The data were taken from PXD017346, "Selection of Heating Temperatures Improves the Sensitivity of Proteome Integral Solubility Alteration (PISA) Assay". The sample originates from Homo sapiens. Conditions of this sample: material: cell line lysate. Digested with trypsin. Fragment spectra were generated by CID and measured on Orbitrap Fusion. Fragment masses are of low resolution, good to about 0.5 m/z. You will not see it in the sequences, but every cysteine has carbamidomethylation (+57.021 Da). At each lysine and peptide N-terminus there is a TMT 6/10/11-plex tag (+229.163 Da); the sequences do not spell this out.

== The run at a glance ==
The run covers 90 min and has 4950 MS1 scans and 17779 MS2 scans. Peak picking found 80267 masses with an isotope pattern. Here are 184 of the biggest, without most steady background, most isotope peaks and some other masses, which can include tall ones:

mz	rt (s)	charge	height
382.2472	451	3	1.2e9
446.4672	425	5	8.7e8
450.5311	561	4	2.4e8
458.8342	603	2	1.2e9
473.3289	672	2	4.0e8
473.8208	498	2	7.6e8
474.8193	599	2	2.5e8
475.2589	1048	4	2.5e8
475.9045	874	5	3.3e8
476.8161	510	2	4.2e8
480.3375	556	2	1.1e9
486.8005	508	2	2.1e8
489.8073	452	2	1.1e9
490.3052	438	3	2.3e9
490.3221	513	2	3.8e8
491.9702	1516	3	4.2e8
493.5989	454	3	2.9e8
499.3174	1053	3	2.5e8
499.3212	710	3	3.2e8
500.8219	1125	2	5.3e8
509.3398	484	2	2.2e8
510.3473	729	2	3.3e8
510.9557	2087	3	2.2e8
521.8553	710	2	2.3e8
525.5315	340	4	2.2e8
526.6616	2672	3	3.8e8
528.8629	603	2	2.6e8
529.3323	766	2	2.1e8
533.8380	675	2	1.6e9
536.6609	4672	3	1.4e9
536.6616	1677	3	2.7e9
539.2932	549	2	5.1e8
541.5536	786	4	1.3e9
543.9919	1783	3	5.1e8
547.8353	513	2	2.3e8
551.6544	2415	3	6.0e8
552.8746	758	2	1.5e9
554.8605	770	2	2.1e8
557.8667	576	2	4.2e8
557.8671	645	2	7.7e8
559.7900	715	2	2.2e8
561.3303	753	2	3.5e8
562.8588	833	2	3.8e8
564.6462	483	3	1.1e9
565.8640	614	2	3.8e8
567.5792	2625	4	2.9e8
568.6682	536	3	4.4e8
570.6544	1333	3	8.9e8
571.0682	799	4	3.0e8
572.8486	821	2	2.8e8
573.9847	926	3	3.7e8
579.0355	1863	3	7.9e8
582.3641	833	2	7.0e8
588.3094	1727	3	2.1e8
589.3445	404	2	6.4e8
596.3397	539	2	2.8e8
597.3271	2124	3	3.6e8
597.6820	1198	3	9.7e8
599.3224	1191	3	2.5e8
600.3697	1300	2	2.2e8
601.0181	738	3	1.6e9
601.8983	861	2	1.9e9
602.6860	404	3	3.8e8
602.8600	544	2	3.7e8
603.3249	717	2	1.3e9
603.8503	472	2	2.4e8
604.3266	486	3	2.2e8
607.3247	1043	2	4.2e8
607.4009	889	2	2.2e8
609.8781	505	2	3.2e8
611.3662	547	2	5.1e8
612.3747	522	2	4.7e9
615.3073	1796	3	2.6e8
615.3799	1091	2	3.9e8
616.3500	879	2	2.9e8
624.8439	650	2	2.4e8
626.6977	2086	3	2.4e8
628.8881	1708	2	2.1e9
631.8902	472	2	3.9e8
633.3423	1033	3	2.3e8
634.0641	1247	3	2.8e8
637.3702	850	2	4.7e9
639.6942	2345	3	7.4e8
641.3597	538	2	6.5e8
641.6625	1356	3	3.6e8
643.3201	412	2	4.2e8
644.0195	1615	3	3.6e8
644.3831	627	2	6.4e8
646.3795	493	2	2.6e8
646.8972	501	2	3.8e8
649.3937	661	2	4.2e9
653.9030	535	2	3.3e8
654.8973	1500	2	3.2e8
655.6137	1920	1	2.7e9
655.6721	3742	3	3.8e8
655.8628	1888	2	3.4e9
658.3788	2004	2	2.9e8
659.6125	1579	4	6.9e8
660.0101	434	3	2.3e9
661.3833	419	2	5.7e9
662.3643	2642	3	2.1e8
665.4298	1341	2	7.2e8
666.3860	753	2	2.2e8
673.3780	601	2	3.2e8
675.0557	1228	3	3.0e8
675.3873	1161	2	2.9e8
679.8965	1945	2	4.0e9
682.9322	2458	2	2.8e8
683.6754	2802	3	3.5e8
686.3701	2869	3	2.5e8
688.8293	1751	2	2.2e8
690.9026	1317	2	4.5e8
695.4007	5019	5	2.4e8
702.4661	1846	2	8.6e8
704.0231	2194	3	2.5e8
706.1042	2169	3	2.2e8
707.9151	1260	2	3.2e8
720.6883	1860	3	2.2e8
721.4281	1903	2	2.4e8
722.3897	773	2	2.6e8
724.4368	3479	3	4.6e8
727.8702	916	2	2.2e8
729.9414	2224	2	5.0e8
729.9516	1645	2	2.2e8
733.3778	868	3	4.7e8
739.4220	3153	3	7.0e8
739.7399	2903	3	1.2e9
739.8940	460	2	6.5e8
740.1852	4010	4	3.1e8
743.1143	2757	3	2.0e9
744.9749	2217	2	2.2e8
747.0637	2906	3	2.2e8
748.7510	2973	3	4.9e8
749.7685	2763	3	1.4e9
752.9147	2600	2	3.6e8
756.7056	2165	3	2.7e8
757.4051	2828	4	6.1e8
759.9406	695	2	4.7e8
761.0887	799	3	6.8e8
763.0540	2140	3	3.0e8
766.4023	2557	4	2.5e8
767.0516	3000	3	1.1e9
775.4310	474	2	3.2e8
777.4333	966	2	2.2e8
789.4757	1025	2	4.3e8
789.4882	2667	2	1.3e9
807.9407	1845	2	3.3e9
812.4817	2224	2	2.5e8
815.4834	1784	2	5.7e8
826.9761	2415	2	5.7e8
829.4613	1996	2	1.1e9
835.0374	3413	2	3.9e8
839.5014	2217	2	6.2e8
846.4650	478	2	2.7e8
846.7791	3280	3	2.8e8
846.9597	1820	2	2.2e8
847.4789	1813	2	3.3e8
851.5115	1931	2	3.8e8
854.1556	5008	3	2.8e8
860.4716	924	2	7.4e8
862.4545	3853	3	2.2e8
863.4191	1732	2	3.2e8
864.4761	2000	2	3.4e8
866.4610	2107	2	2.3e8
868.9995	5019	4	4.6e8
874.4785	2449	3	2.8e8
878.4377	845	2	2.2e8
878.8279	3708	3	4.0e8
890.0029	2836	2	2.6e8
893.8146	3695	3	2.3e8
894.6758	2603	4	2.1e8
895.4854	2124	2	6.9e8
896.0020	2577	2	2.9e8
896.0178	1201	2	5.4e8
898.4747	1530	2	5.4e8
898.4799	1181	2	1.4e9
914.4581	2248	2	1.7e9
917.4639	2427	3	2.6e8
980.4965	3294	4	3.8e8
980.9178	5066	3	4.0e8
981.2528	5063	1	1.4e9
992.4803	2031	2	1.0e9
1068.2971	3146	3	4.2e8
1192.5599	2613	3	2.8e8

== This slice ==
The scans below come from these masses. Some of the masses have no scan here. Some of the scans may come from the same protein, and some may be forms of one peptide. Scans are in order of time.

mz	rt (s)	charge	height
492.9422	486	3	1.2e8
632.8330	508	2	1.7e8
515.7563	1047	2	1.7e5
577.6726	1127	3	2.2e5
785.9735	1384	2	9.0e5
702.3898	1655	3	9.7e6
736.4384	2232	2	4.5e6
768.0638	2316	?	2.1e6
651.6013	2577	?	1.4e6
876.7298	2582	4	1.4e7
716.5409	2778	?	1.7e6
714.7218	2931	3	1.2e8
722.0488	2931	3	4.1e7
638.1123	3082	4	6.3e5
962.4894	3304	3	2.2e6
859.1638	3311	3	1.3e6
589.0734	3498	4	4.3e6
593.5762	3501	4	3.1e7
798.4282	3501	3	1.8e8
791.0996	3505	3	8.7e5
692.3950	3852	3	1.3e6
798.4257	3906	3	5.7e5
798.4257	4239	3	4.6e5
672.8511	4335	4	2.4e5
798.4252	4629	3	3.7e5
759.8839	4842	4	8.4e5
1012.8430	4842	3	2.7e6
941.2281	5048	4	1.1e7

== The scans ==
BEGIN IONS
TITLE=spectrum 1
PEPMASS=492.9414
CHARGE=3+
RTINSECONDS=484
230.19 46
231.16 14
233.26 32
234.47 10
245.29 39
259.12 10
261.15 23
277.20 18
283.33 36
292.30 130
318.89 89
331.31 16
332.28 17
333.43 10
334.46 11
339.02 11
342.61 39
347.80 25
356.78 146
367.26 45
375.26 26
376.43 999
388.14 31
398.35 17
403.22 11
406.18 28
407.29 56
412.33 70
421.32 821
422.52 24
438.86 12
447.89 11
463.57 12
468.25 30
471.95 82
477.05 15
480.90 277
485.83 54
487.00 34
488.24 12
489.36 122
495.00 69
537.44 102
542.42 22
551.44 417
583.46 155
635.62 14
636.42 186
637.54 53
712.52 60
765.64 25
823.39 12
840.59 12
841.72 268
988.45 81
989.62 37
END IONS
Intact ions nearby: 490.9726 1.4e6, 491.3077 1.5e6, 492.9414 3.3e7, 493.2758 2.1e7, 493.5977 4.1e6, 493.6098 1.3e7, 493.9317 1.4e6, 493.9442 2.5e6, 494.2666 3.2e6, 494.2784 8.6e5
Peaks accounted for:
| m/z | ion |
|---|---|
| 376.43 | y1 +K |
| 489.36 | y2 +L |
| 245.29 | y2(2+) |
| 636.42 | y3 +F |
| 318.89 | y3(2+) |
| 765.64 | y4 +E |
| 367.26 | b1 +H |
| 468.25 | b2 +T |
| 583.46 | b3 +D |
| 292.30 | b3(2+) |
| 712.52 | b4 +E |
| 356.78 | b4(2+) |
| 841.72 | b5 +E |
| 421.32 | b5(2+) |
| 988.45 | b6 +F |
| 495.00 | b6(2+) |
| 551.44 | b7(2+) +L |
| 347.80 | b4-H2O(2+) |
| 412.33 | b5-H2O(2+) |
| 485.83 | b6-H2O(2+) |
| 542.42 | b7-H2O(2+) |
| 637.54 | y3 13C |
| 989.62 | b6 13C |
ID: HTDEEFLK - 99%
From: Integrin-linked kinase-associated serine/threonine phosphatase 2C (ILKAP, Q9H0C8)

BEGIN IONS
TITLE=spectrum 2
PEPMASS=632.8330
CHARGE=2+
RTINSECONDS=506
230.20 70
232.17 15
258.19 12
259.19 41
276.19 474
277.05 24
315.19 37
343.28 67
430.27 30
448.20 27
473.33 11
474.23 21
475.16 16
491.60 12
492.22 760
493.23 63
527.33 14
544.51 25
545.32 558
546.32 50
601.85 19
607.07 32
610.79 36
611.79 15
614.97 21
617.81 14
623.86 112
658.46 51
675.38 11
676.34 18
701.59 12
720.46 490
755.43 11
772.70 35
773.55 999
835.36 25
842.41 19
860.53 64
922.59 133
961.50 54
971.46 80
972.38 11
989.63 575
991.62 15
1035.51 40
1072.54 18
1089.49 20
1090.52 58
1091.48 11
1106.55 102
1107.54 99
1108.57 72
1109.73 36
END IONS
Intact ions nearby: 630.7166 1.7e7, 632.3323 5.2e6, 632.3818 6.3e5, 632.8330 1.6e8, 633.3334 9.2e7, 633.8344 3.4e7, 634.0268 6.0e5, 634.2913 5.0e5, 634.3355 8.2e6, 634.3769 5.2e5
Peaks accounted for:
| m/z | ion |
|---|---|
| 276.19 | y2 +TR |
| 492.22 | y4 +SE |
| 720.46 | y6 +LD |
| 835.36 | y7 +D |
| 922.59 | y8 +S |
| 343.28 | b1 +L |
| 430.27 | b2 +S |
| 545.32 | b3 +D |
| 658.46 | b4 +L |
| 773.55 | b5 +D |
| 860.53 | b6 +S |
| 989.63 | b7 +E |
| 1090.52 | b8 +T |
| 259.19 | y2-NH3 |
| 474.23 | y4-H2O |
| 971.46 | b7-H2O |
| 315.19 | a1 |
| 961.50 | a7 |
| 623.86 | parent-H2O(2+) |
| 493.23 | y4 13C |
| 546.32 | b3 13C |
| 972.38 | b7-H2O 13C |
| 1091.48 | b8 13C |
ID: LSDLDSETR - 99%
From: Nuclear migration protein nudC (NUDC, Q9Y266)

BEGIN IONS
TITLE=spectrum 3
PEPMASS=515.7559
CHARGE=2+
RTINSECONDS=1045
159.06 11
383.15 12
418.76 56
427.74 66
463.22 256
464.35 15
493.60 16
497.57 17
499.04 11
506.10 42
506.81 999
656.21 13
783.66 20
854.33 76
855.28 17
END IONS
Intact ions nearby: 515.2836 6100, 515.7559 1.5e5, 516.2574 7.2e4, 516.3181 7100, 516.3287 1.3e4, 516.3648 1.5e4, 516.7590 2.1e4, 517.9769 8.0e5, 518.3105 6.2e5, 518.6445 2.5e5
Peaks accounted for:
| m/z | ion |
|---|---|
| 854.33 | b6 |
| 463.22 | b7(2+) +A |
| 506.10 | b2-H2O |
| 506.81 | parent-H2O(2+) |
| 855.28 | b6 13C |
ID: FFGDSAAS - 80%
From: Hypoxia up-regulated protein 1 (HYOU1, Q9Y4L1), if the peptide is right

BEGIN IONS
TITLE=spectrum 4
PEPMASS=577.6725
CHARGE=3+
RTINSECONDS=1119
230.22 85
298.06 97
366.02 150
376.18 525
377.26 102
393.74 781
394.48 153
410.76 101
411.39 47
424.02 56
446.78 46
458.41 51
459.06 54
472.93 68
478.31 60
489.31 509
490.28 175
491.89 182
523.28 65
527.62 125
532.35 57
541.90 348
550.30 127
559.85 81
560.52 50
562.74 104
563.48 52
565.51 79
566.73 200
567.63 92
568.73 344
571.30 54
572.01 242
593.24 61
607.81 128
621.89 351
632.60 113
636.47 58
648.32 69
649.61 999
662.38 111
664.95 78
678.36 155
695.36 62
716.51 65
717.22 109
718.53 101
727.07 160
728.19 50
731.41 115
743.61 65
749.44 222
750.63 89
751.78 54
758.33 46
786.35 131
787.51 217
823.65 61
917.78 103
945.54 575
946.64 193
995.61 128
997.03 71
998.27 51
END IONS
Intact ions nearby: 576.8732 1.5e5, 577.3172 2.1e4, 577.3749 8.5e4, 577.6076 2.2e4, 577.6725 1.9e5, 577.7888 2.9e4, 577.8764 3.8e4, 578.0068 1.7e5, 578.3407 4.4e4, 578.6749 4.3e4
Peaks accounted for:
| m/z | ion |
|---|---|
| 376.18 | y1 +K |
| 489.31 | y2 +I |
| 649.61 | y3 +C |
| 786.35 | y4 +H |
| 393.74 | y4(2+) |
| 491.89 | y6(2+) +PV |
| 662.38 | b4 |
| 749.44 | b5 +S |
| 945.54 | b7 +PV |
| 541.90 | b8(2+) +H |
| 621.89 | b9(2+) +C |
| 678.36 | b10(2+) +I |
| 607.81 | y8-H2O(2+) |
| 731.41 | b5-H2O |
| 572.01 | parent-H2O(3+) |
| 377.26 | y1 13C |
| 490.28 | y2 13C |
| 750.63 | b5 13C |
| 946.64 | b7 13C |
ID: IGVYSPVHCIK - 99%
From: Interferon alpha/beta receptor 1 (IFNAR1, P17181)

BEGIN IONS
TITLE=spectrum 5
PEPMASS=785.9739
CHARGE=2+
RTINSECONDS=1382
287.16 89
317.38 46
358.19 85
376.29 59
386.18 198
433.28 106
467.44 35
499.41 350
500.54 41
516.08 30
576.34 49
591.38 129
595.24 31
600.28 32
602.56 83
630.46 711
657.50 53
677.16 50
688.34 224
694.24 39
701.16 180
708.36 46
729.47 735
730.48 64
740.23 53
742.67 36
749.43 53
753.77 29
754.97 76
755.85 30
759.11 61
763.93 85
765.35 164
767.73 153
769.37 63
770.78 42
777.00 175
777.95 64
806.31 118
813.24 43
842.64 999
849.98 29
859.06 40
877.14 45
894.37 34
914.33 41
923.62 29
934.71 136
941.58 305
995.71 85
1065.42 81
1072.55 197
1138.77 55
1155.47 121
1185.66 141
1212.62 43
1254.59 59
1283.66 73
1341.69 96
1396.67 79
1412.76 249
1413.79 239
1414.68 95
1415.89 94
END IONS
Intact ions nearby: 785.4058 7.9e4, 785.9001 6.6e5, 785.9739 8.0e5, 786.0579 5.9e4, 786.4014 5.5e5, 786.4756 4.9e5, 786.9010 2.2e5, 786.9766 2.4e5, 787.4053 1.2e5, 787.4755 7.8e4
Peaks accounted for:
| m/z | ion |
|---|---|
| 376.29 | y1 +K |
| 433.28 | y2 +G |
| 591.38 | y4 +GT |
| 688.34 | y5 +P |
| 842.64 | y7 +GP |
| 941.58 | y8 +V |
| 1072.55 | y9 +M |
| 1185.66 | y10 +L |
| 287.16 | b1 +G |
| 386.18 | b2 +V |
| 499.41 | b3 +L |
| 630.46 | b4 +M |
| 729.47 | b5 +V |
| 1138.77 | b10 |
| 923.62 | y8-H2O |
| 358.19 | a2 or y1-H2O |
| 777.00 | parent-H2O(2+) |
| 500.54 | b3 13C |
| 730.48 | b5 13C |
ID: GVLMVGPPGTGK - 99%
From: Katanin p60 ATPase-containing subunit A-like 1 (KATNAL1, Q9BW62) (or a close relative)

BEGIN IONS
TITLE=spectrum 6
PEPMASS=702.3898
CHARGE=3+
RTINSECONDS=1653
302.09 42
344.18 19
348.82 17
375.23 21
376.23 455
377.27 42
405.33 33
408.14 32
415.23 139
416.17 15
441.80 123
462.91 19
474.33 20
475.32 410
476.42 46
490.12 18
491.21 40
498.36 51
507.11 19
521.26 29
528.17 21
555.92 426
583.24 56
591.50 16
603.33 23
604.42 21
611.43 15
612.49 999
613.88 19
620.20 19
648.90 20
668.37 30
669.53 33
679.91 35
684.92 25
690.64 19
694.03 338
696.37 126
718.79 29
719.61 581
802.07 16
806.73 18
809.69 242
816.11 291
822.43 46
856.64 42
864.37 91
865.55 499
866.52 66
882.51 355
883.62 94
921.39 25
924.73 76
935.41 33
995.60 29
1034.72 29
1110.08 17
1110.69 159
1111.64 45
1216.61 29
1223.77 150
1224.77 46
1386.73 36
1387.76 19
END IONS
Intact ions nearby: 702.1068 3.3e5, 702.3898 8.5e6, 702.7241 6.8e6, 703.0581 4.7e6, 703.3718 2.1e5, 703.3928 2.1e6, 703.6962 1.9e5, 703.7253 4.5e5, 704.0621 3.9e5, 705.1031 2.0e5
Peaks accounted for:
| m/z | ion |
|---|---|
| 376.23 | y1 +K |
| 475.32 | y2 +V |
| 719.61 | y4 +N(deam)E |
| 882.51 | y5 +Y |
| 441.80 | y5(2+) |
| 995.60 | y6 +L |
| 498.36 | y6(2+) |
| 415.23 | b2 +GQ |
| 583.24 | b4 +PA |
| 696.37 | b5 +I |
| 809.69 | b6 +I |
| 924.73 | b7 +D |
| 1110.69 | b9 +GE |
| 555.92 | b9(2+) |
| 1223.77 | b10 +L |
| 612.49 | b10(2+) |
| 1386.73 | b11 +Y |
| 694.03 | b11(2+) |
| 816.11 | b13(2+) +N(deam)E |
| 865.55 | b14(2+) +V |
| 864.37 | y5-H2O |
| 603.33 | b10-H2O(2+) |
| 684.92 | b11-H2O(2+) |
| 856.64 | b14-H2O(2+) |
| 377.27 | y1 13C |
| 416.17 | b2 13C |
| 476.42 | y2 13C |
| 883.62 | y5 13C |
| 1111.64 | b9 13C |
| 1224.77 | b10 13C |
| 1387.76 | b11 13C |
ID: GQPAIIDGELYN(deam)EVK - 99%
From: Nuclear migration protein nudC (NUDC, Q9Y266)

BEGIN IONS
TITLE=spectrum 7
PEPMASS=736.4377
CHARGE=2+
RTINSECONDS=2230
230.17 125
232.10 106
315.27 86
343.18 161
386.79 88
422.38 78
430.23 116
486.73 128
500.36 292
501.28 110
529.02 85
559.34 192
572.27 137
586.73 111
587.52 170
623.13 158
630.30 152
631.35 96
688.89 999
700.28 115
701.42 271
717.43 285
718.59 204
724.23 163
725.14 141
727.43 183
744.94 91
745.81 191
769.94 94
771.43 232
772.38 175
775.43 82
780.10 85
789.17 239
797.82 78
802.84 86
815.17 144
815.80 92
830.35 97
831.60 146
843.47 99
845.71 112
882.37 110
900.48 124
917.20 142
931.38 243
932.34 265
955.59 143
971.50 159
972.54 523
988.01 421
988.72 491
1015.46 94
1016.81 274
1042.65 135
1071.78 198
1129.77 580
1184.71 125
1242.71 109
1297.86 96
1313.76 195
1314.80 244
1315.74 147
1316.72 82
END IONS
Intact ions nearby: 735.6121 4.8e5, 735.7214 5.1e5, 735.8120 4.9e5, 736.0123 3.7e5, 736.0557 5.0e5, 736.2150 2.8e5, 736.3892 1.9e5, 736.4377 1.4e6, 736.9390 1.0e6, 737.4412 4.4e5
Peaks accounted for:
| m/z | ion |
|---|---|
| 500.36 | y4 |
| 700.28 | y6 +AE |
| 771.43 | y7 +A |
| 900.48 | y8 +E |
| 971.50 | y9 +A |
| 1042.65 | y10 +A |
| 1129.77 | y11 +S |
| 343.18 | b1 +L |
| 430.23 | b2 +S |
| 572.27 | b4 +AA |
| 701.42 | b5 +E |
| 843.47 | b7 +AA |
| 422.38 | b7(2+) |
| 972.54 | b8 +E |
| 1071.78 | b9 +V |
| 1184.71 | b10 +I |
| 1297.86 | b11 +L |
| 315.27 | a1 |
| 727.43 | parent-H2O(2+) |
ID: LSAAEAAEVILR - 99%
From: T-complex protein 1 subunit beta (CCT2, P78371)

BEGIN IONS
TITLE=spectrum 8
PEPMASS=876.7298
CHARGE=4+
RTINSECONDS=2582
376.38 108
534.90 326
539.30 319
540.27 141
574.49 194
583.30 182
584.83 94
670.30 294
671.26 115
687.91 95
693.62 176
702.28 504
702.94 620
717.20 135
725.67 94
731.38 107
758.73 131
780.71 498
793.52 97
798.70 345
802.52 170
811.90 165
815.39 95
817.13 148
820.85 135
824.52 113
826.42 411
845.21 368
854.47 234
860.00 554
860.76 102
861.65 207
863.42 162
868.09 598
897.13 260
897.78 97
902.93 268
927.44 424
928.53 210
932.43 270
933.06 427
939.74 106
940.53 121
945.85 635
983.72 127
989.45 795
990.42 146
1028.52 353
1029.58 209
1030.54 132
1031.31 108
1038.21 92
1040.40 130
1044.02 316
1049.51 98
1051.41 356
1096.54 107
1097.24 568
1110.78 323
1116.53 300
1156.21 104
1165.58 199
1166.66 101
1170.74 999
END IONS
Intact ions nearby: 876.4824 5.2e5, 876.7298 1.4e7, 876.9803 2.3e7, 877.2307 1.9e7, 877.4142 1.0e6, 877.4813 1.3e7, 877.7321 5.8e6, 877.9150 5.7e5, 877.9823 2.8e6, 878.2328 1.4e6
Peaks accounted for:
| m/z | ion |
|---|---|
| 376.38 | y1 +K |
| 539.30 | y2 +Y |
| 670.30 | y3 +M |
| 927.44 | y5 +EQ |
| 1028.52 | y6 +T |
| 1165.58 | y7 +H |
| 583.30 | y7(2+) |
| 820.85 | y11(2+) |
| 1051.41 | y15(2+) |
| 534.90 | b5(2+) |
| 702.28 | b8(2+) +GYD |
| 802.52 | b10(2+) +IS |
| 932.43 | b12(2+) +FL |
| 1096.54 | b15(2+) +ITN |
| 780.71 | b16(3+) +F |
| 826.42 | b17(3+) +H |
| 860.00 | b18(3+) +T |
| 945.85 | b20(3+) +EQ |
| 989.45 | b13(2+) or b21(3+) |
| 540.27 | y2 13C |
| 671.26 | y3 13C |
| 928.53 | y5 13C |
| 1029.58 | y6 13C |
| 1166.66 | y7 13C |
ID: RKPVEGYDISFLITNFHTEQMYK - 99%
From: Actin-related protein 2/3 complex subunit 4 (ARPC4, P59998)

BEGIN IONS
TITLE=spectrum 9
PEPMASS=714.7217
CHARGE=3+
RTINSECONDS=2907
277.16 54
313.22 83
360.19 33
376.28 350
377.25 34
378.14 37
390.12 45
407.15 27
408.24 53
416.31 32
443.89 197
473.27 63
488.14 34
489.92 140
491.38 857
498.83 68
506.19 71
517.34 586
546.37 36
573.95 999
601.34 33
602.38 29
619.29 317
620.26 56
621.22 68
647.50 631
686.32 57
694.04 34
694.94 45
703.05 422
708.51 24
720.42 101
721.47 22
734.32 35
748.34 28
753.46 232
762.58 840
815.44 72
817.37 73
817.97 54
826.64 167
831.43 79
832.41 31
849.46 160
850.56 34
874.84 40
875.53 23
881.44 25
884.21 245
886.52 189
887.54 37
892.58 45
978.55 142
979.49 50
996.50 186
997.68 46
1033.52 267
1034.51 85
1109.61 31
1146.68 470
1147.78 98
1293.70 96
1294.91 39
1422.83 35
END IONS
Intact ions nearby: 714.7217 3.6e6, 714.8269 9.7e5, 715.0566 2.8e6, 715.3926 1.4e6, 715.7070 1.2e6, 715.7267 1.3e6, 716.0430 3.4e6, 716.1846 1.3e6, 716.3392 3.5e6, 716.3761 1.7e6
Peaks accounted for:
| m/z | ion |
|---|---|
| 376.28 | y1 +K |
| 491.38 | y2 +D |
| 619.29 | y3 +Q |
| 720.42 | y4 +T |
| 849.46 | y5 +E |
| 996.50 | y6 +F |
| 498.83 | y6(2+) |
| 1109.61 | y7 +I |
| 686.32 | b5 |
| 815.44 | b6 +E |
| 886.52 | b7 +A |
| 443.89 | b7(2+) |
| 1033.52 | b8 +F |
| 517.34 | b8(2+) |
| 1146.68 | b9 +I |
| 573.95 | b9(2+) |
| 1293.70 | b10 +F |
| 647.50 | b10(2+) |
| 1422.83 | b11 +E |
| 762.58 | b12(2+) +T |
| 826.64 | b13(2+) +Q |
| 884.21 | b14(2+) +D |
| 473.27 | y2-H2O |
| 601.34 | y3-H2O |
| 831.43 | y5-H2O |
| 978.55 | y6-H2O |
| 546.37 | y7-H2O(2+) |
| 703.05 | b11-H2O(2+) |
| 753.46 | b12-H2O(2+) |
| 377.25 | y1 13C |
| 620.26 | y3 13C |
| 721.47 | y4 13C |
| 850.56 | y5 13C |
| 887.54 | b7 13C |
| 997.68 | y6 13C |
| 1034.51 | b8 13C |
| 1147.78 | b9 13C |
ID: AANSLEAFIFETQDK - 99%
From: Hypoxia up-regulated protein 1 (HYOU1, Q9Y4L1)

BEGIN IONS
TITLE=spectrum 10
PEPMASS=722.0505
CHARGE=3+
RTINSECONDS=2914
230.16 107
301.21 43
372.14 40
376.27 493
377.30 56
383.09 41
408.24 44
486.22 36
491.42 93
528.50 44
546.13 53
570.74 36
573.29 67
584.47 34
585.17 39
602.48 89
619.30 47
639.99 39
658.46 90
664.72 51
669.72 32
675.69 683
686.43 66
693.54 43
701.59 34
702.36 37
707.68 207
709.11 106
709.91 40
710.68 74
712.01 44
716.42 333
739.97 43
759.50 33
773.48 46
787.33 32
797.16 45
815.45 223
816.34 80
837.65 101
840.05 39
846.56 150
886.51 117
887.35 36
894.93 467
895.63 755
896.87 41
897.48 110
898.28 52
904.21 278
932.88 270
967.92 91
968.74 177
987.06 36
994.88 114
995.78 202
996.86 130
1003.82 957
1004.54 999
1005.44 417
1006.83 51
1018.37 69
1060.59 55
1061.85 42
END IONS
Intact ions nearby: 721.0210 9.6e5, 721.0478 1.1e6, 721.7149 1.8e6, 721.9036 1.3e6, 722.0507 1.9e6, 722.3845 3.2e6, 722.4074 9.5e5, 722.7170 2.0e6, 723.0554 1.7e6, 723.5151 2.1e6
Compared with scan 9, this peptide measures about 21.99 Da heavier. The peaks in common include scan 9's b5, b6, b7, y1, y2 and y3. Moved by the same mass, divided by the ion's charge: that scan's b12(2+) to 773.48, b13(2+) to 837.65, b14(2+) to 894.93, y6 to 1018.37.
Peaks accounted for:
| m/z | ion |
|---|---|
| 376.27 | y1 +K |
| 491.42 | y2 +D |
| 619.30 | y3 +Q |
| 1018.37 | y6 +FE(na)T |
| 639.99 | y8(2+) +FI |
| 675.69 | y9(2+) +A |
| 739.97 | y10(2+) +E |
| 840.05 | y12(2+) +SL |
| 932.88 | y14(2+) +AN |
| 301.21 | b1 +A |
| 372.14 | b2 +A |
| 486.22 | b3 +N |
| 573.29 | b4 +S |
| 686.43 | b5 +L |
| 815.45 | b6 +E |
| 886.51 | b7 +A |
| 773.48 | b12(2+) |
| 837.65 | b13(2+) +Q |
| 894.93 | b14(2+) +D |
| 602.48 | y3-NH3 |
| 702.36 | y4-H2O |
| 658.46 | a5 |
| 716.42 | parent-H2O(3+) |
| 377.30 | y1 13C |
| 816.34 | b6 13C |
| 887.35 | b7 13C |
ID: AANSLEAFIFETQDK, carrying a sodium ion in place of a proton (+21.982 Da) at an undetermined site - 90%
From: Hypoxia up-regulated protein 1 (HYOU1, Q9Y4L1)

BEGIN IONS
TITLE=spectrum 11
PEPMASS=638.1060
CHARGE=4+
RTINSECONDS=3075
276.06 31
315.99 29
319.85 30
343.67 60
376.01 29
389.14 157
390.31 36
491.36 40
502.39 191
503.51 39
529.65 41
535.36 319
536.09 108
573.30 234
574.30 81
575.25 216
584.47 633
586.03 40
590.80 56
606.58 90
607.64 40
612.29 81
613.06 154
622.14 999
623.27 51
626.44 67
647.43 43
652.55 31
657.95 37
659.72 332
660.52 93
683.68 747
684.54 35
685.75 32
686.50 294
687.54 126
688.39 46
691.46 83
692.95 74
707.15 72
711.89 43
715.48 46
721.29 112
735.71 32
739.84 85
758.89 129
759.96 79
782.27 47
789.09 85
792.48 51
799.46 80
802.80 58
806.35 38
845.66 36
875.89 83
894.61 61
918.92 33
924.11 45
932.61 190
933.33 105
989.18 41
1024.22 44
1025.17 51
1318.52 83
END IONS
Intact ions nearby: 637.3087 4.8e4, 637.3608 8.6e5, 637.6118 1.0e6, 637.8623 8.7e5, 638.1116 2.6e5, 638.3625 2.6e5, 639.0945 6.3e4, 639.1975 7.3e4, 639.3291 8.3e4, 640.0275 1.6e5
Peaks accounted for:
| m/z | ion |
|---|---|
| 276.06 | y2 +TR |
| 389.14 | y3 +L |
| 502.39 | y4 +I |
| 573.30 | y5 +A |
| 686.50 | y6 +L |
| 799.46 | y7 +L |
| 933.33 | y16(2+) |
| 535.36 | b12(3+) |
| 932.61 | b14(2+) +FL |
| 622.14 | b14(3+) |
| 989.18 | b15(2+) +L |
| 659.72 | b15(3+) |
| 683.68 | b16(3+) +A |
| 721.29 | b17(3+) +I |
| 758.89 | b18(3+) +L |
| 691.46 | y12-H2O(2+) |
| 584.47 | b13(3+) or y15(3+) |
| 875.89 | b13(2+) or y15(2+) |
| 390.31 | y3 13C |
| 503.51 | y4 13C |
| 574.30 | y5 13C |
| 687.54 | y6 13C |
ID: LLTQDNVHSHNDFLLAILTR - 99%
From: Transcriptional adapter 1 (TADA1, Q96BN2)

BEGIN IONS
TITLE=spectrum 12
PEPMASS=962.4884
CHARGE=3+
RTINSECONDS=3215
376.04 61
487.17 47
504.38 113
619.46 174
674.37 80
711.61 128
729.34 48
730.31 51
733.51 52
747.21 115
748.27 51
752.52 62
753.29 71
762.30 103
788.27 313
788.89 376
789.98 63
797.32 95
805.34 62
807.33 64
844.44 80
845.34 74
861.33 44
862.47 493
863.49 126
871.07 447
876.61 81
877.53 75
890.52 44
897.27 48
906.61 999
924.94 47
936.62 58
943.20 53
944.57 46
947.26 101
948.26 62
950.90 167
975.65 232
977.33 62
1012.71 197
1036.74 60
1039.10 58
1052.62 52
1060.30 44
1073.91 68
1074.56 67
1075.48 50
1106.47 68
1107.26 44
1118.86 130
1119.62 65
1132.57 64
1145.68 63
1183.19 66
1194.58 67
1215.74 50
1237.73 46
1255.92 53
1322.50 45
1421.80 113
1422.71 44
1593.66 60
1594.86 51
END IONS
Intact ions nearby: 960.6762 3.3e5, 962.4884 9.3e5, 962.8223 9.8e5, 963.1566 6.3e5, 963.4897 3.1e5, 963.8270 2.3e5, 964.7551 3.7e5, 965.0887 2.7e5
Peaks accounted for:
| m/z | ion |
|---|---|
| 504.38 | y2 +QK |
| 619.46 | y3 +D |
| 747.21 | y4 +Q |
| 862.47 | y5 +D |
| 975.65 | y6 +L |
| 1074.56 | y7 +V |
| 1145.68 | y8 +A |
| 890.52 | y14(2+) |
| 674.37 | b4 |
| 805.34 | b5 +M |
| 876.61 | b6 +A |
| 1322.50 | b10 |
| 1421.80 | b11 +V |
| 711.61 | b11(2+) |
| 762.30 | b12(2+) +T |
| 1593.66 | b13 +A |
| 797.32 | b13(2+) |
| 871.07 | b14(2+) +F |
| 906.61 | b15(2+) +A |
| 1012.71 | b17(2+) +VL |
| 1255.92 | b21(2+) |
| 844.44 | y5-H2O |
| 788.27 | b13-H2O(2+) |
| 947.26 | b16-H2O(2+) |
| 748.27 | y4 13C |
| 863.49 | y5 13C |
| 1075.48 | y7 13C |
| 1422.71 | b11 13C |
| 1594.86 | b13 13C |
ID: DDTIMATESEVTAFAVLDQDQK - 99%
From: Adenosine kinase (ADK, P55263)

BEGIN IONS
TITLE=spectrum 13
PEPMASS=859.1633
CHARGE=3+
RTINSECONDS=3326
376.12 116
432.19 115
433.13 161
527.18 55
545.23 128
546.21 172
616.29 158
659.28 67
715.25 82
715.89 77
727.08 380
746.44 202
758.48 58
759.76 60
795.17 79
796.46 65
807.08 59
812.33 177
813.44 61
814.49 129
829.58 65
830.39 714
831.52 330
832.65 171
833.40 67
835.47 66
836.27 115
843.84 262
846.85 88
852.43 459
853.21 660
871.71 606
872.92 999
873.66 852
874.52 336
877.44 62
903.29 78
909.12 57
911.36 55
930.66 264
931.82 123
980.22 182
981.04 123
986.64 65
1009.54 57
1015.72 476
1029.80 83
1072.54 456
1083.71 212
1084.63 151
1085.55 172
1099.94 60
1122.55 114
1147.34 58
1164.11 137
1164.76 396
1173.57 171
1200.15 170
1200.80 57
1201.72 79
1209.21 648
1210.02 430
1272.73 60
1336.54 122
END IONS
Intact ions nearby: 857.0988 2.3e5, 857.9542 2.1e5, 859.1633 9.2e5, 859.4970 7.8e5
Peaks accounted for: nothing assigned
ID: no peptide assigned

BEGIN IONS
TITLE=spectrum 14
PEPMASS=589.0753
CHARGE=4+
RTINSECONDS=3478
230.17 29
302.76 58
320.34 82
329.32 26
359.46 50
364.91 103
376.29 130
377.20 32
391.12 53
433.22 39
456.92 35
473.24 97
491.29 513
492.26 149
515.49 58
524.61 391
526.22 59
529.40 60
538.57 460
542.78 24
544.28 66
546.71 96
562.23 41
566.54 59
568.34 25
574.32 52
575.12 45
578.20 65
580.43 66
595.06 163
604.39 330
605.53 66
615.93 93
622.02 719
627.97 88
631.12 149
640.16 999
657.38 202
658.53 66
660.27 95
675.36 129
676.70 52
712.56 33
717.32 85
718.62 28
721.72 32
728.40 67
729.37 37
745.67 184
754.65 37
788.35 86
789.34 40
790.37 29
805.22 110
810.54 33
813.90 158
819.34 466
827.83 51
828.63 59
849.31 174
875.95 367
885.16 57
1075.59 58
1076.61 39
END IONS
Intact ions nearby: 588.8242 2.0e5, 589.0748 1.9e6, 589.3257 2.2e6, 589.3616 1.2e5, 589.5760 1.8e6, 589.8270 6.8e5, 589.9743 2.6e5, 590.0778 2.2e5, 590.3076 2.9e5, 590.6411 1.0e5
Peaks accounted for:
| m/z | ion |
|---|---|
| 376.29 | y1 +K |
| 491.29 | y2 +D |
| 604.39 | y3 +L |
| 640.16 | y9(2+) |
| 813.90 | y12(2+) +DS(-h2o)Y |
| 849.31 | y13(2+) +A |
| 544.28 | b4 |
| 657.38 | b5 +L |
| 728.40 | b6 +A |
| 364.91 | b6(2+) |
| 1075.59 | b9 +DS(-h2o)Y |
| 538.57 | b9(2+) |
| 595.06 | b10(2+) +L |
| 745.67 | b13(2+) +DEG |
| 819.34 | b14(2+) +F |
| 875.95 | b15(2+) +L |
| 473.24 | y2-H2O |
| 631.12 | y9-H2O(2+) |
| 717.32 | y4 or b12(2+) |
| 377.20 | y1 13C |
| 492.26 | y2 13C |
| 605.53 | y3 13C |
| 658.53 | b5 13C |
| 729.37 | b6 13C |
| 1076.61 | b9 13C |
ID: LGGSLADS(-h2o)YLDEGFLLDK - 30% / LGGSLAD(-h2o)SYLDEGFLLDK - 25% / LGGSLADSYLDE(-h2o)GFLLDK - 15% / LGGSLADSYLD(-h2o)EGFLLDK - 15%
The fragments leave the site open.
From: T-complex protein 1 subunit beta (CCT2, P78371)

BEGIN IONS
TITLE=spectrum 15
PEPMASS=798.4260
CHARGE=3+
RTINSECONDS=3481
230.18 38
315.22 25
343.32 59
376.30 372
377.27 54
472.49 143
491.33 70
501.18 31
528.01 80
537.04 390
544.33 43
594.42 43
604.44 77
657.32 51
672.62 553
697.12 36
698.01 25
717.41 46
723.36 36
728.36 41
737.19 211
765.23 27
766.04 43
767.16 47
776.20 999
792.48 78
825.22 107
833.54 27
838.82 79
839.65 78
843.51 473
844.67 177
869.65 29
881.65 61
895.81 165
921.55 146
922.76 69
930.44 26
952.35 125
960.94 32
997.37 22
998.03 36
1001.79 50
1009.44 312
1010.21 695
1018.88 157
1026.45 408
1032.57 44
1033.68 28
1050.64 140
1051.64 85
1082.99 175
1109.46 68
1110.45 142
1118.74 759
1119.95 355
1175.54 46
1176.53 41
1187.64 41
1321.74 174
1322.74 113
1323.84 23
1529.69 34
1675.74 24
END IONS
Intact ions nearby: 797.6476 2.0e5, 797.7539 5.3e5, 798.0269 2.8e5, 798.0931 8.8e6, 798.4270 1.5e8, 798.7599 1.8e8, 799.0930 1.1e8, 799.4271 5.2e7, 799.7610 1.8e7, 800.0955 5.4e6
Peaks accounted for: nothing assigned
ID: no reliable match

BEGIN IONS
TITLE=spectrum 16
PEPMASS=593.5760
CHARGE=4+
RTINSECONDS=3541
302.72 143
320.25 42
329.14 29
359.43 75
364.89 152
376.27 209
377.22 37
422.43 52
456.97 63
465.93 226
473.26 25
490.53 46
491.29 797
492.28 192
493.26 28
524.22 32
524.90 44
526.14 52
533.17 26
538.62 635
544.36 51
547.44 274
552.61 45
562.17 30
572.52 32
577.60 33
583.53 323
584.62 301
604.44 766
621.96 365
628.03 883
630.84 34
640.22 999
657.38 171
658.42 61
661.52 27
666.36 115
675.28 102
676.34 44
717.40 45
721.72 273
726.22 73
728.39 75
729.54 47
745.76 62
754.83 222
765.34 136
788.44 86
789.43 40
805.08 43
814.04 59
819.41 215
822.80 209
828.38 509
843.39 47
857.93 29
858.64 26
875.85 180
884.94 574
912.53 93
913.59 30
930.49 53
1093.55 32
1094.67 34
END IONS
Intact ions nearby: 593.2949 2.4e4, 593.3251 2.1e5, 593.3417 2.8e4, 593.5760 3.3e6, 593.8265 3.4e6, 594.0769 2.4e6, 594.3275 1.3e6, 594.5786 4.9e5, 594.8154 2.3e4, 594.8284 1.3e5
Peaks accounted for:
| m/z | ion |
|---|---|
| 376.27 | y1 +K |
| 491.29 | y2 +D |
| 604.44 | y3 +L |
| 302.72 | y3(2+) |
| 583.53 | y8(2+) |
| 640.22 | y9(2+) +L |
| 721.72 | y10(2+) +Y |
| 765.34 | y11(2+) +S |
| 822.80 | y12(2+) +D |
| 857.93 | y13(2+) +A |
| 544.36 | b4 |
| 657.38 | b5 +L |
| 728.39 | b6 +A |
| 364.89 | b6(2+) |
| 843.39 | b7 +D |
| 930.49 | b8 +S |
| 465.93 | b8(2+) |
| 1093.55 | b9 +Y |
| 547.44 | b9(2+) |
| 661.52 | b11(2+) +LD |
| 754.83 | b13(2+) +EG |
| 828.38 | b14(2+) +F |
| 884.94 | b15(2+) +L |
| 473.26 | y2-H2O |
| 912.53 | b8-H2O |
| 538.62 | b9-H2O(2+) |
| 377.22 | y1 13C |
| 492.28 | y2 13C |
| 658.42 | b5 13C |
| 729.54 | b6 13C |
| 913.59 | b8-H2O 13C |
ID: LGGSLADSYLDEGFLLDK - 99%
From: T-complex protein 1 subunit beta (CCT2, P78371)

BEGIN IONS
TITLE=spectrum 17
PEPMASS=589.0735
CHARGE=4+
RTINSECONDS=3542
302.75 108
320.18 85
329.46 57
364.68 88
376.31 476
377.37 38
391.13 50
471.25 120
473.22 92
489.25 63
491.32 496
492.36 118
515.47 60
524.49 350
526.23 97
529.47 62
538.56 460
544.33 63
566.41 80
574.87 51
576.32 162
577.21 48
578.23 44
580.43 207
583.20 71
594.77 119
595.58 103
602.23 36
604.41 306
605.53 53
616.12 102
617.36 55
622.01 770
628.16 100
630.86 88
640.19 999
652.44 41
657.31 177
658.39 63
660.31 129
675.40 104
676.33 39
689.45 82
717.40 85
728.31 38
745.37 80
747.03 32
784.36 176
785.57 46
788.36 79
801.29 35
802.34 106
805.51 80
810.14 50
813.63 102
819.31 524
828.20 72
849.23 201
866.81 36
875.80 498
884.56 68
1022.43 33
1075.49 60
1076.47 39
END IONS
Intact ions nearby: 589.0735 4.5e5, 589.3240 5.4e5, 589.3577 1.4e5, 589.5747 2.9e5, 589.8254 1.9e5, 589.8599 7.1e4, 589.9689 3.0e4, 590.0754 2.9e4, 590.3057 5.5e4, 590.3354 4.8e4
Peaks accounted for:
| m/z | ion |
|---|---|
| 376.31 | y1 +K |
| 491.32 | y2 +D |
| 604.41 | y3 +L |
| 302.75 | y3(2+) |
| 717.40 | y4 +L |
| 640.19 | y9(2+) |
| 813.63 | y12(2+) +DS(-h2o)Y |
| 849.23 | y13(2+) +A |
| 544.33 | b4 |
| 657.31 | b5 +L |
| 1075.49 | b9 |
| 538.56 | b9(2+) |
| 594.77 | b10(2+) +L |
| 652.44 | b11(2+) +D |
| 745.37 | b13(2+) +EG |
| 819.31 | b14(2+) +F |
| 875.80 | b15(2+) +L |
| 473.22 | y2-H2O |
| 630.86 | y9-H2O(2+) |
| 526.23 | b4-H2O or y7(2+) |
| 377.37 | y1 13C |
| 492.36 | y2 13C |
| 605.53 | y3 13C |
| 658.39 | b5 13C |
| 1076.47 | b9 13C |
ID: LGGSLADS(-h2o)YLDEGFLLDK - 45% / LGGSLAD(-h2o)SYLDEGFLLDK - 40%
The fragments leave the site open.
From: T-complex protein 1 subunit beta (CCT2, P78371)

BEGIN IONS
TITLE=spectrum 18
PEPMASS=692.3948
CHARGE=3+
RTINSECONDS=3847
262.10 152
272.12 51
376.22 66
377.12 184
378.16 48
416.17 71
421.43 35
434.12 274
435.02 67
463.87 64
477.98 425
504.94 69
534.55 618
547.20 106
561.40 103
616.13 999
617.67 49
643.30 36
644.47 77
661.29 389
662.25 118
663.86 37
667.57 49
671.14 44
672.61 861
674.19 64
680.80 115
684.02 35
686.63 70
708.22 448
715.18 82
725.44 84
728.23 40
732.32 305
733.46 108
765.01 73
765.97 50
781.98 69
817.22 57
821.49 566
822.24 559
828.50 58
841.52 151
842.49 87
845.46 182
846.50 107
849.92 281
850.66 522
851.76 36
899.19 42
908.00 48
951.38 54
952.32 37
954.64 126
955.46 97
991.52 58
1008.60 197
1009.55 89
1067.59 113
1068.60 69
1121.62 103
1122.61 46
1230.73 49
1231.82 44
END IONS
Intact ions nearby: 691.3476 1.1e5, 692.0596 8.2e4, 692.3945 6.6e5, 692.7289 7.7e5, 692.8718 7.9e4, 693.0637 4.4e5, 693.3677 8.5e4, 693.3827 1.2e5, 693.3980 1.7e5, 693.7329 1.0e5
Peaks accounted for:
| m/z | ion |
|---|---|
| 262.10 | y2 +SR |
| 377.12 | y3 +D |
| 434.12 | y4 +G |
| 547.20 | y5 +L |
| 661.29 | y6 +N |
| 732.32 | y7 +A |
| 845.46 | y8 +I |
| 1008.60 | y9 +Y |
| 504.94 | y9(2+) |
| 1121.62 | y10 +L |
| 561.40 | y10(2+) |
| 781.98 | y14(2+) |
| 841.52 | b6 |
| 954.64 | b7 +I |
| 477.98 | b7(2+) |
| 1067.59 | b8 +L |
| 534.55 | b8(2+) |
| 1230.73 | b9 +Y |
| 616.13 | b9(2+) |
| 672.61 | b10(2+) +I |
| 708.22 | b11(2+) +A |
| 765.01 | b12(2+) +N |
| 821.49 | b13(2+) +L |
| 849.92 | b14(2+) +G |
| 416.17 | y4-H2O |
| 643.30 | y6-H2O |
| 378.16 | y3 13C |
| 435.02 | y4 13C |
| 662.25 | y6 13C |
| 733.46 | y7 13C |
| 842.49 | b6 13C |
| 846.50 | y8 13C |
| 955.46 | b7 13C |
| 1009.55 | y9 13C |
| 1068.60 | b8 13C |
| 1122.61 | y10 13C |
| 1231.82 | b9 13C |
ID: VLAVDNILYIANLGDSR - 99%
From: Integrin-linked kinase-associated serine/threonine phosphatase 2C (ILKAP, Q9H0C8)

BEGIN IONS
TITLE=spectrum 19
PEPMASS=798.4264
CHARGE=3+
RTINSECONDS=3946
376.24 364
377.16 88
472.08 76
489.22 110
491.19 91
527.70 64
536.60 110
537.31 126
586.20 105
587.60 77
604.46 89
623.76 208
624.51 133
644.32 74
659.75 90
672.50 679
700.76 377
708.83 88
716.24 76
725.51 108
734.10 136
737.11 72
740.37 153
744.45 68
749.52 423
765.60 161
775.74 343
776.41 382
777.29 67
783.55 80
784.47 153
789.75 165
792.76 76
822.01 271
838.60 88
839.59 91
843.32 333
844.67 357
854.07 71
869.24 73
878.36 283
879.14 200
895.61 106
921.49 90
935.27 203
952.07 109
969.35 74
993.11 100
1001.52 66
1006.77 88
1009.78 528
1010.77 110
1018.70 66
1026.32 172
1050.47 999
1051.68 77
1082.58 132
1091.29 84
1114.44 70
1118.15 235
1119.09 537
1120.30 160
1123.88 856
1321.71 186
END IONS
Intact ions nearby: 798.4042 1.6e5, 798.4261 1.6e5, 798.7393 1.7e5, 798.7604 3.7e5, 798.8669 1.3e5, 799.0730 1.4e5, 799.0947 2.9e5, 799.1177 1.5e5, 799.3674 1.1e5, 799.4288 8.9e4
Against scan 16, this peptide measures about 21.98 Da heavier. Shared peaks include scan 16's b7, y1 and y2. Moved by the same mass, divided by the ion's charge: that scan's b11(2+) to 672.50, b13(2+) to 765.60, b15(2+) to 895.61, y13(2+) to 869.24.
Peaks accounted for:
| m/z | ion |
|---|---|
| 376.24 | y1 +K |
| 491.19 | y2 +D |
| 921.49 | y6 |
| 1050.47 | y7 +E |
| 775.74 | y11(2+) |
| 869.24 | y13(2+) +AD |
| 969.35 | y15(2+) +SL |
| 1026.32 | y17(2+) +GG |
| 843.32 | b7 |
| 672.50 | b11(2+) |
| 737.11 | b12(2+) +E |
| 765.60 | b13(2+) +G |
| 895.61 | b15(2+) +FL |
| 952.07 | b16(2+) +L |
| 1009.78 | b17(2+) +D |
| 586.20 | y3-H2O |
| 377.16 | y1 13C |
ID: LGGSLADSYLDEGFLLDK + a sodium ion in place of a proton (+21.982 Da) (site open) - 90%
From: T-complex protein 1 subunit beta (CCT2, P78371)

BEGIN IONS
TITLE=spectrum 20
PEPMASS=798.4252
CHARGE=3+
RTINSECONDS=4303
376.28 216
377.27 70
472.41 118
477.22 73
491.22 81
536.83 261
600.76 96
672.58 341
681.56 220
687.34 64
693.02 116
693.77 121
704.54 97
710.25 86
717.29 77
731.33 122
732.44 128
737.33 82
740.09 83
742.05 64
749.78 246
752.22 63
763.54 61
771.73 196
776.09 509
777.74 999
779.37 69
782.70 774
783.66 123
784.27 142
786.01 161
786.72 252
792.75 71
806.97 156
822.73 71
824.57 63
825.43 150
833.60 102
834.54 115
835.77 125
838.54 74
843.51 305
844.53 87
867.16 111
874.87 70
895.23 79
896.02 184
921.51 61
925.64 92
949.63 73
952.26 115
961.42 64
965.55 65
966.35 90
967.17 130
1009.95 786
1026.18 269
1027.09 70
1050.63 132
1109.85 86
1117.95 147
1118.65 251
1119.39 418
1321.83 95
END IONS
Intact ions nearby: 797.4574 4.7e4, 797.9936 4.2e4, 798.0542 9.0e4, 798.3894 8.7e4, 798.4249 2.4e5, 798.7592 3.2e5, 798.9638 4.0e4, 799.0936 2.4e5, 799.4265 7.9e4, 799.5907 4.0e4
Peaks accounted for: nothing assigned
ID: no reliable match

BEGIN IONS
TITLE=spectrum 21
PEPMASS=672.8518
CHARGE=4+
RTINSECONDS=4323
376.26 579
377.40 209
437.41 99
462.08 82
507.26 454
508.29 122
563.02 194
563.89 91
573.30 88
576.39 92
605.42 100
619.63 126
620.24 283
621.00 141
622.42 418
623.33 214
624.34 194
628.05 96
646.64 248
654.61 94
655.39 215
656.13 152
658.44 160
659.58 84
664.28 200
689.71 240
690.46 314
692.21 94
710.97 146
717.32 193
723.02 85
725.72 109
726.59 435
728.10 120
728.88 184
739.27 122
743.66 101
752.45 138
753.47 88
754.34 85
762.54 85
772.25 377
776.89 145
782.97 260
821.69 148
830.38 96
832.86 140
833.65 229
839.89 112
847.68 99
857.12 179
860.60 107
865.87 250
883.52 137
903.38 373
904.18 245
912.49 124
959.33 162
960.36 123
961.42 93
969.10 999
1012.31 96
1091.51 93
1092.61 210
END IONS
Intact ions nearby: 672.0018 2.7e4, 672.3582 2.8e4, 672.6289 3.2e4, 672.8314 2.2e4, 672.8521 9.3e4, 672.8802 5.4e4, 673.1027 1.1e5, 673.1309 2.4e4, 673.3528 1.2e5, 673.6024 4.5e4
Peaks accounted for:
| m/z | ion |
|---|---|
| 376.26 | y1 +K |
| 507.26 | y2 +M |
| 622.42 | y3 +D |
| 690.46 | y10(2+) |
| 903.38 | y14(2+) |
| 969.10 | y15(2+) +M |
| 752.45 | b5 |
| 655.39 | b10(2+) |
| 832.86 | b13(2+) +NQL |
| 1091.51 | b18(2+) |
| 883.52 | b6 or b14(2+) |
| 377.40 | y1 13C |
| 508.29 | y2 13C |
| 623.33 | y3 13C |
ID: YSGSQMEILANQLTGLMDMK - 99%
From: Sortilin-related receptor (SORL1, Q92673)

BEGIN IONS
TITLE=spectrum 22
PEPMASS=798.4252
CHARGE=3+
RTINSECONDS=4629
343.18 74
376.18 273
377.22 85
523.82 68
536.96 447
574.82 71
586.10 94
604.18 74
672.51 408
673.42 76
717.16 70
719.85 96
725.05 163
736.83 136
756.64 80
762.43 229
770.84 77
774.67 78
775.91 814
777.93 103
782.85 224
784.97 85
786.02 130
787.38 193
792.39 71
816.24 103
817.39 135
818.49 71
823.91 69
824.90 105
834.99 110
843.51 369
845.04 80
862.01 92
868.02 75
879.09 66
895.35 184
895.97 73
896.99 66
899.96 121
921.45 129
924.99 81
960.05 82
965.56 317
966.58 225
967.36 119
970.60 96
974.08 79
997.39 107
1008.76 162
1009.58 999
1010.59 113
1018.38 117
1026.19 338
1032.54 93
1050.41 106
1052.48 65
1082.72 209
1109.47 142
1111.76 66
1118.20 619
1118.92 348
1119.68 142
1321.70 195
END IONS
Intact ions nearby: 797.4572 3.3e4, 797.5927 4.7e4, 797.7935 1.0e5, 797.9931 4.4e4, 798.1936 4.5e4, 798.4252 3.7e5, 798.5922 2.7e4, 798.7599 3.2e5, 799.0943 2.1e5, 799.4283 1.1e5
The same precursor as scan 19, but 11 min later. A modification may sit on another residue here, which would move the fragments between the two sites. Recurring here: that scan's b7, b12(2+), b15(2+), b17(2+), y1, y6, y11(2+) and y17(2+).
Peaks accounted for:
| m/z | ion |
|---|---|
| 376.18 | y1 +K |
| 921.45 | y6 |
| 536.96 | y7(2+) +E(na) |
| 775.91 | y11(2+) |
| 997.39 | y16(2+) |
| 1026.19 | y17(2+) +G |
| 343.18 | b1 +L |
| 843.51 | b7 |
| 1321.70 | b11 |
| 736.83 | b12(2+) +E(na) |
| 895.35 | b15(2+) +GFL |
| 1009.58 | b17(2+) +LD |
| 960.05 | y15-H2O(2+) |
| 792.39 | parent-H2O(3+) |
| 377.22 | y1 13C |
ID: LGGSLADSYLDEGFLLDK plus a sodium ion in place of a proton (+21.982 Da), site not determined - 90%
From: T-complex protein 1 subunit beta (CCT2, P78371)

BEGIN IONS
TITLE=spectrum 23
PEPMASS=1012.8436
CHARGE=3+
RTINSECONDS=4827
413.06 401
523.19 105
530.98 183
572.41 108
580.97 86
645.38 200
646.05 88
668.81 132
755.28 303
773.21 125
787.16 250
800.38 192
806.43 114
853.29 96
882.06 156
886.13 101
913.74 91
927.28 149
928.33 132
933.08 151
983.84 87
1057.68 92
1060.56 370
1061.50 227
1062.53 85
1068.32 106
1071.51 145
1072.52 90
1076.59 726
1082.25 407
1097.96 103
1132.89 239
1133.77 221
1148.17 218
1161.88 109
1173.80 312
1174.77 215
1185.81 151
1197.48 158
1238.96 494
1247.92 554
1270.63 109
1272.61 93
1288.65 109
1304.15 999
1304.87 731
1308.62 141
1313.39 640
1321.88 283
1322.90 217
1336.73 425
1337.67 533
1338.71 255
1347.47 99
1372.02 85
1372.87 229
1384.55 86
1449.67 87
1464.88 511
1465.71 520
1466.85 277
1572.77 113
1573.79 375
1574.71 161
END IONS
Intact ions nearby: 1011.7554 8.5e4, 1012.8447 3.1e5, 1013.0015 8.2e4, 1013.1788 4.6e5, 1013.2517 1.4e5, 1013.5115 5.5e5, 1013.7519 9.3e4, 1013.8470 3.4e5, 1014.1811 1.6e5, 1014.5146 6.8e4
Peaks accounted for:
| m/z | ion |
|---|---|
| 413.06 | y3 +CPH |
| 645.38 | y5 +TM |
| 773.21 | y6 +Q |
| 1071.51 | y9 +NAI |
| 1347.47 | y11 +YL |
| 1572.77 | y13 +PQ |
| 787.16 | y13(2+) |
| 572.41 | b3 +DNI |
| 800.38 | b5 +ID |
| 1060.56 | b7 +LF |
| 1173.80 | b8 +L |
| 1336.73 | b9 +Y |
| 1464.88 | b10 +Q |
| 927.28 | b13(2+) +PQY |
| 983.84 | b14(2+) +L |
| 1132.89 | b17(2+) +NAI |
| 1061.50 | b7 13C |
| 1072.52 | y9 13C |
| 1174.77 | b8 13C |
| 1465.71 | b10 13C |
ID: DNIIDLFLYQPQYLNAIQTMCPH - 99%
From: Eukaryotic translation initiation factor 3 subunit E (EIF3E, P60228)

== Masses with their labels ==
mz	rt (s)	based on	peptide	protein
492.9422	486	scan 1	HTDEEFLK	ILKAP
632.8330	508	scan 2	LSDLDSETR	NUDC
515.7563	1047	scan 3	FFGDSAAS (uncertain)	HYOU1, if the peptide is right
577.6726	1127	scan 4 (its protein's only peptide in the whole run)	IGVYSPVHCIK	IFNAR1 (rests on one peptide)
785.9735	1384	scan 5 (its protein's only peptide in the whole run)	GVLMVGPPGTGK	KATNAL1 (or a close relative) (rests on one peptide)
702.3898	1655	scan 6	GQPAIIDGELYN(deam)EVK	NUDC
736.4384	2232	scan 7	LSAAEAAEVILR	CCT2
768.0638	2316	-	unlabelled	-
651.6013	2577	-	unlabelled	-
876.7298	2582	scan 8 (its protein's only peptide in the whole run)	RKPVEGYDISFLITNFHTEQMYK	ARPC4 (rests on one peptide)
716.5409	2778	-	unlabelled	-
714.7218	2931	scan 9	AANSLEAFIFETQDK	HYOU1
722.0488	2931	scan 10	AANSLEAFIFETQDK plus a sodium ion in place of a proton (+21.982 Da), site not determined	HYOU1
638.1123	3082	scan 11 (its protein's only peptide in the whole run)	LLTQDNVHSHNDFLLAILTR	TADA1 (rests on one peptide)
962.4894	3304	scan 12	DDTIMATESEVTAFAVLDQDQK	ADK
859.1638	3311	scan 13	unlabelled	-
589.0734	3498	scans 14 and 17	LGGSLADS(-h2o)YLDEGFLLDK (site uncertain)	CCT2
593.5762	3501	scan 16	LGGSLADSYLDEGFLLDK	CCT2
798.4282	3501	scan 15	unlabelled	-
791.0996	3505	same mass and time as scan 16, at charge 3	LGGSLADSYLDEGFLLDK	CCT2
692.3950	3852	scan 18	VLAVDNILYIANLGDSR	ILKAP
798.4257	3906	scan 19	LGGSLADSYLDEGFLLDK with a sodium ion in place of a proton (+21.982 Da) (unlocalised)	CCT2
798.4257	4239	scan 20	unlabelled	-
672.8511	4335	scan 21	YSGSQMEILANQLTGLMDMK	SORL1
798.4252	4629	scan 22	LGGSLADSYLDEGFLLDK and a sodium ion in place of a proton (+21.982 Da), position not fixed by the fragments	CCT2
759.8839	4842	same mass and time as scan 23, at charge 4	DNIIDLFLYQPQYLNAIQTMCPH	EIF3E
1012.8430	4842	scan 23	DNIIDLFLYQPQYLNAIQTMCPH	EIF3E
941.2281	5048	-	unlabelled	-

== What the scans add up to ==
- Scans 1 and 18: 2 peptides of Integrin-linked kinase-associated serine/threonine phosphatase 2C (ILKAP, Q9H0C8). These scans cover residues 197-204 and 222-238 of its 392 residues.
- Scans 2 and 6: 2 peptides of Nuclear migration protein nudC (NUDC, Q9Y266). These scans cover residues 213-227 and 276-284 of its 331 residues.
- Scans 7, 14, 16, 17, 19 and 22: 2 peptides of T-complex protein 1 subunit beta (CCT2, P78371). These scans cover residues 205-222 and 505-516 of its 535 residues.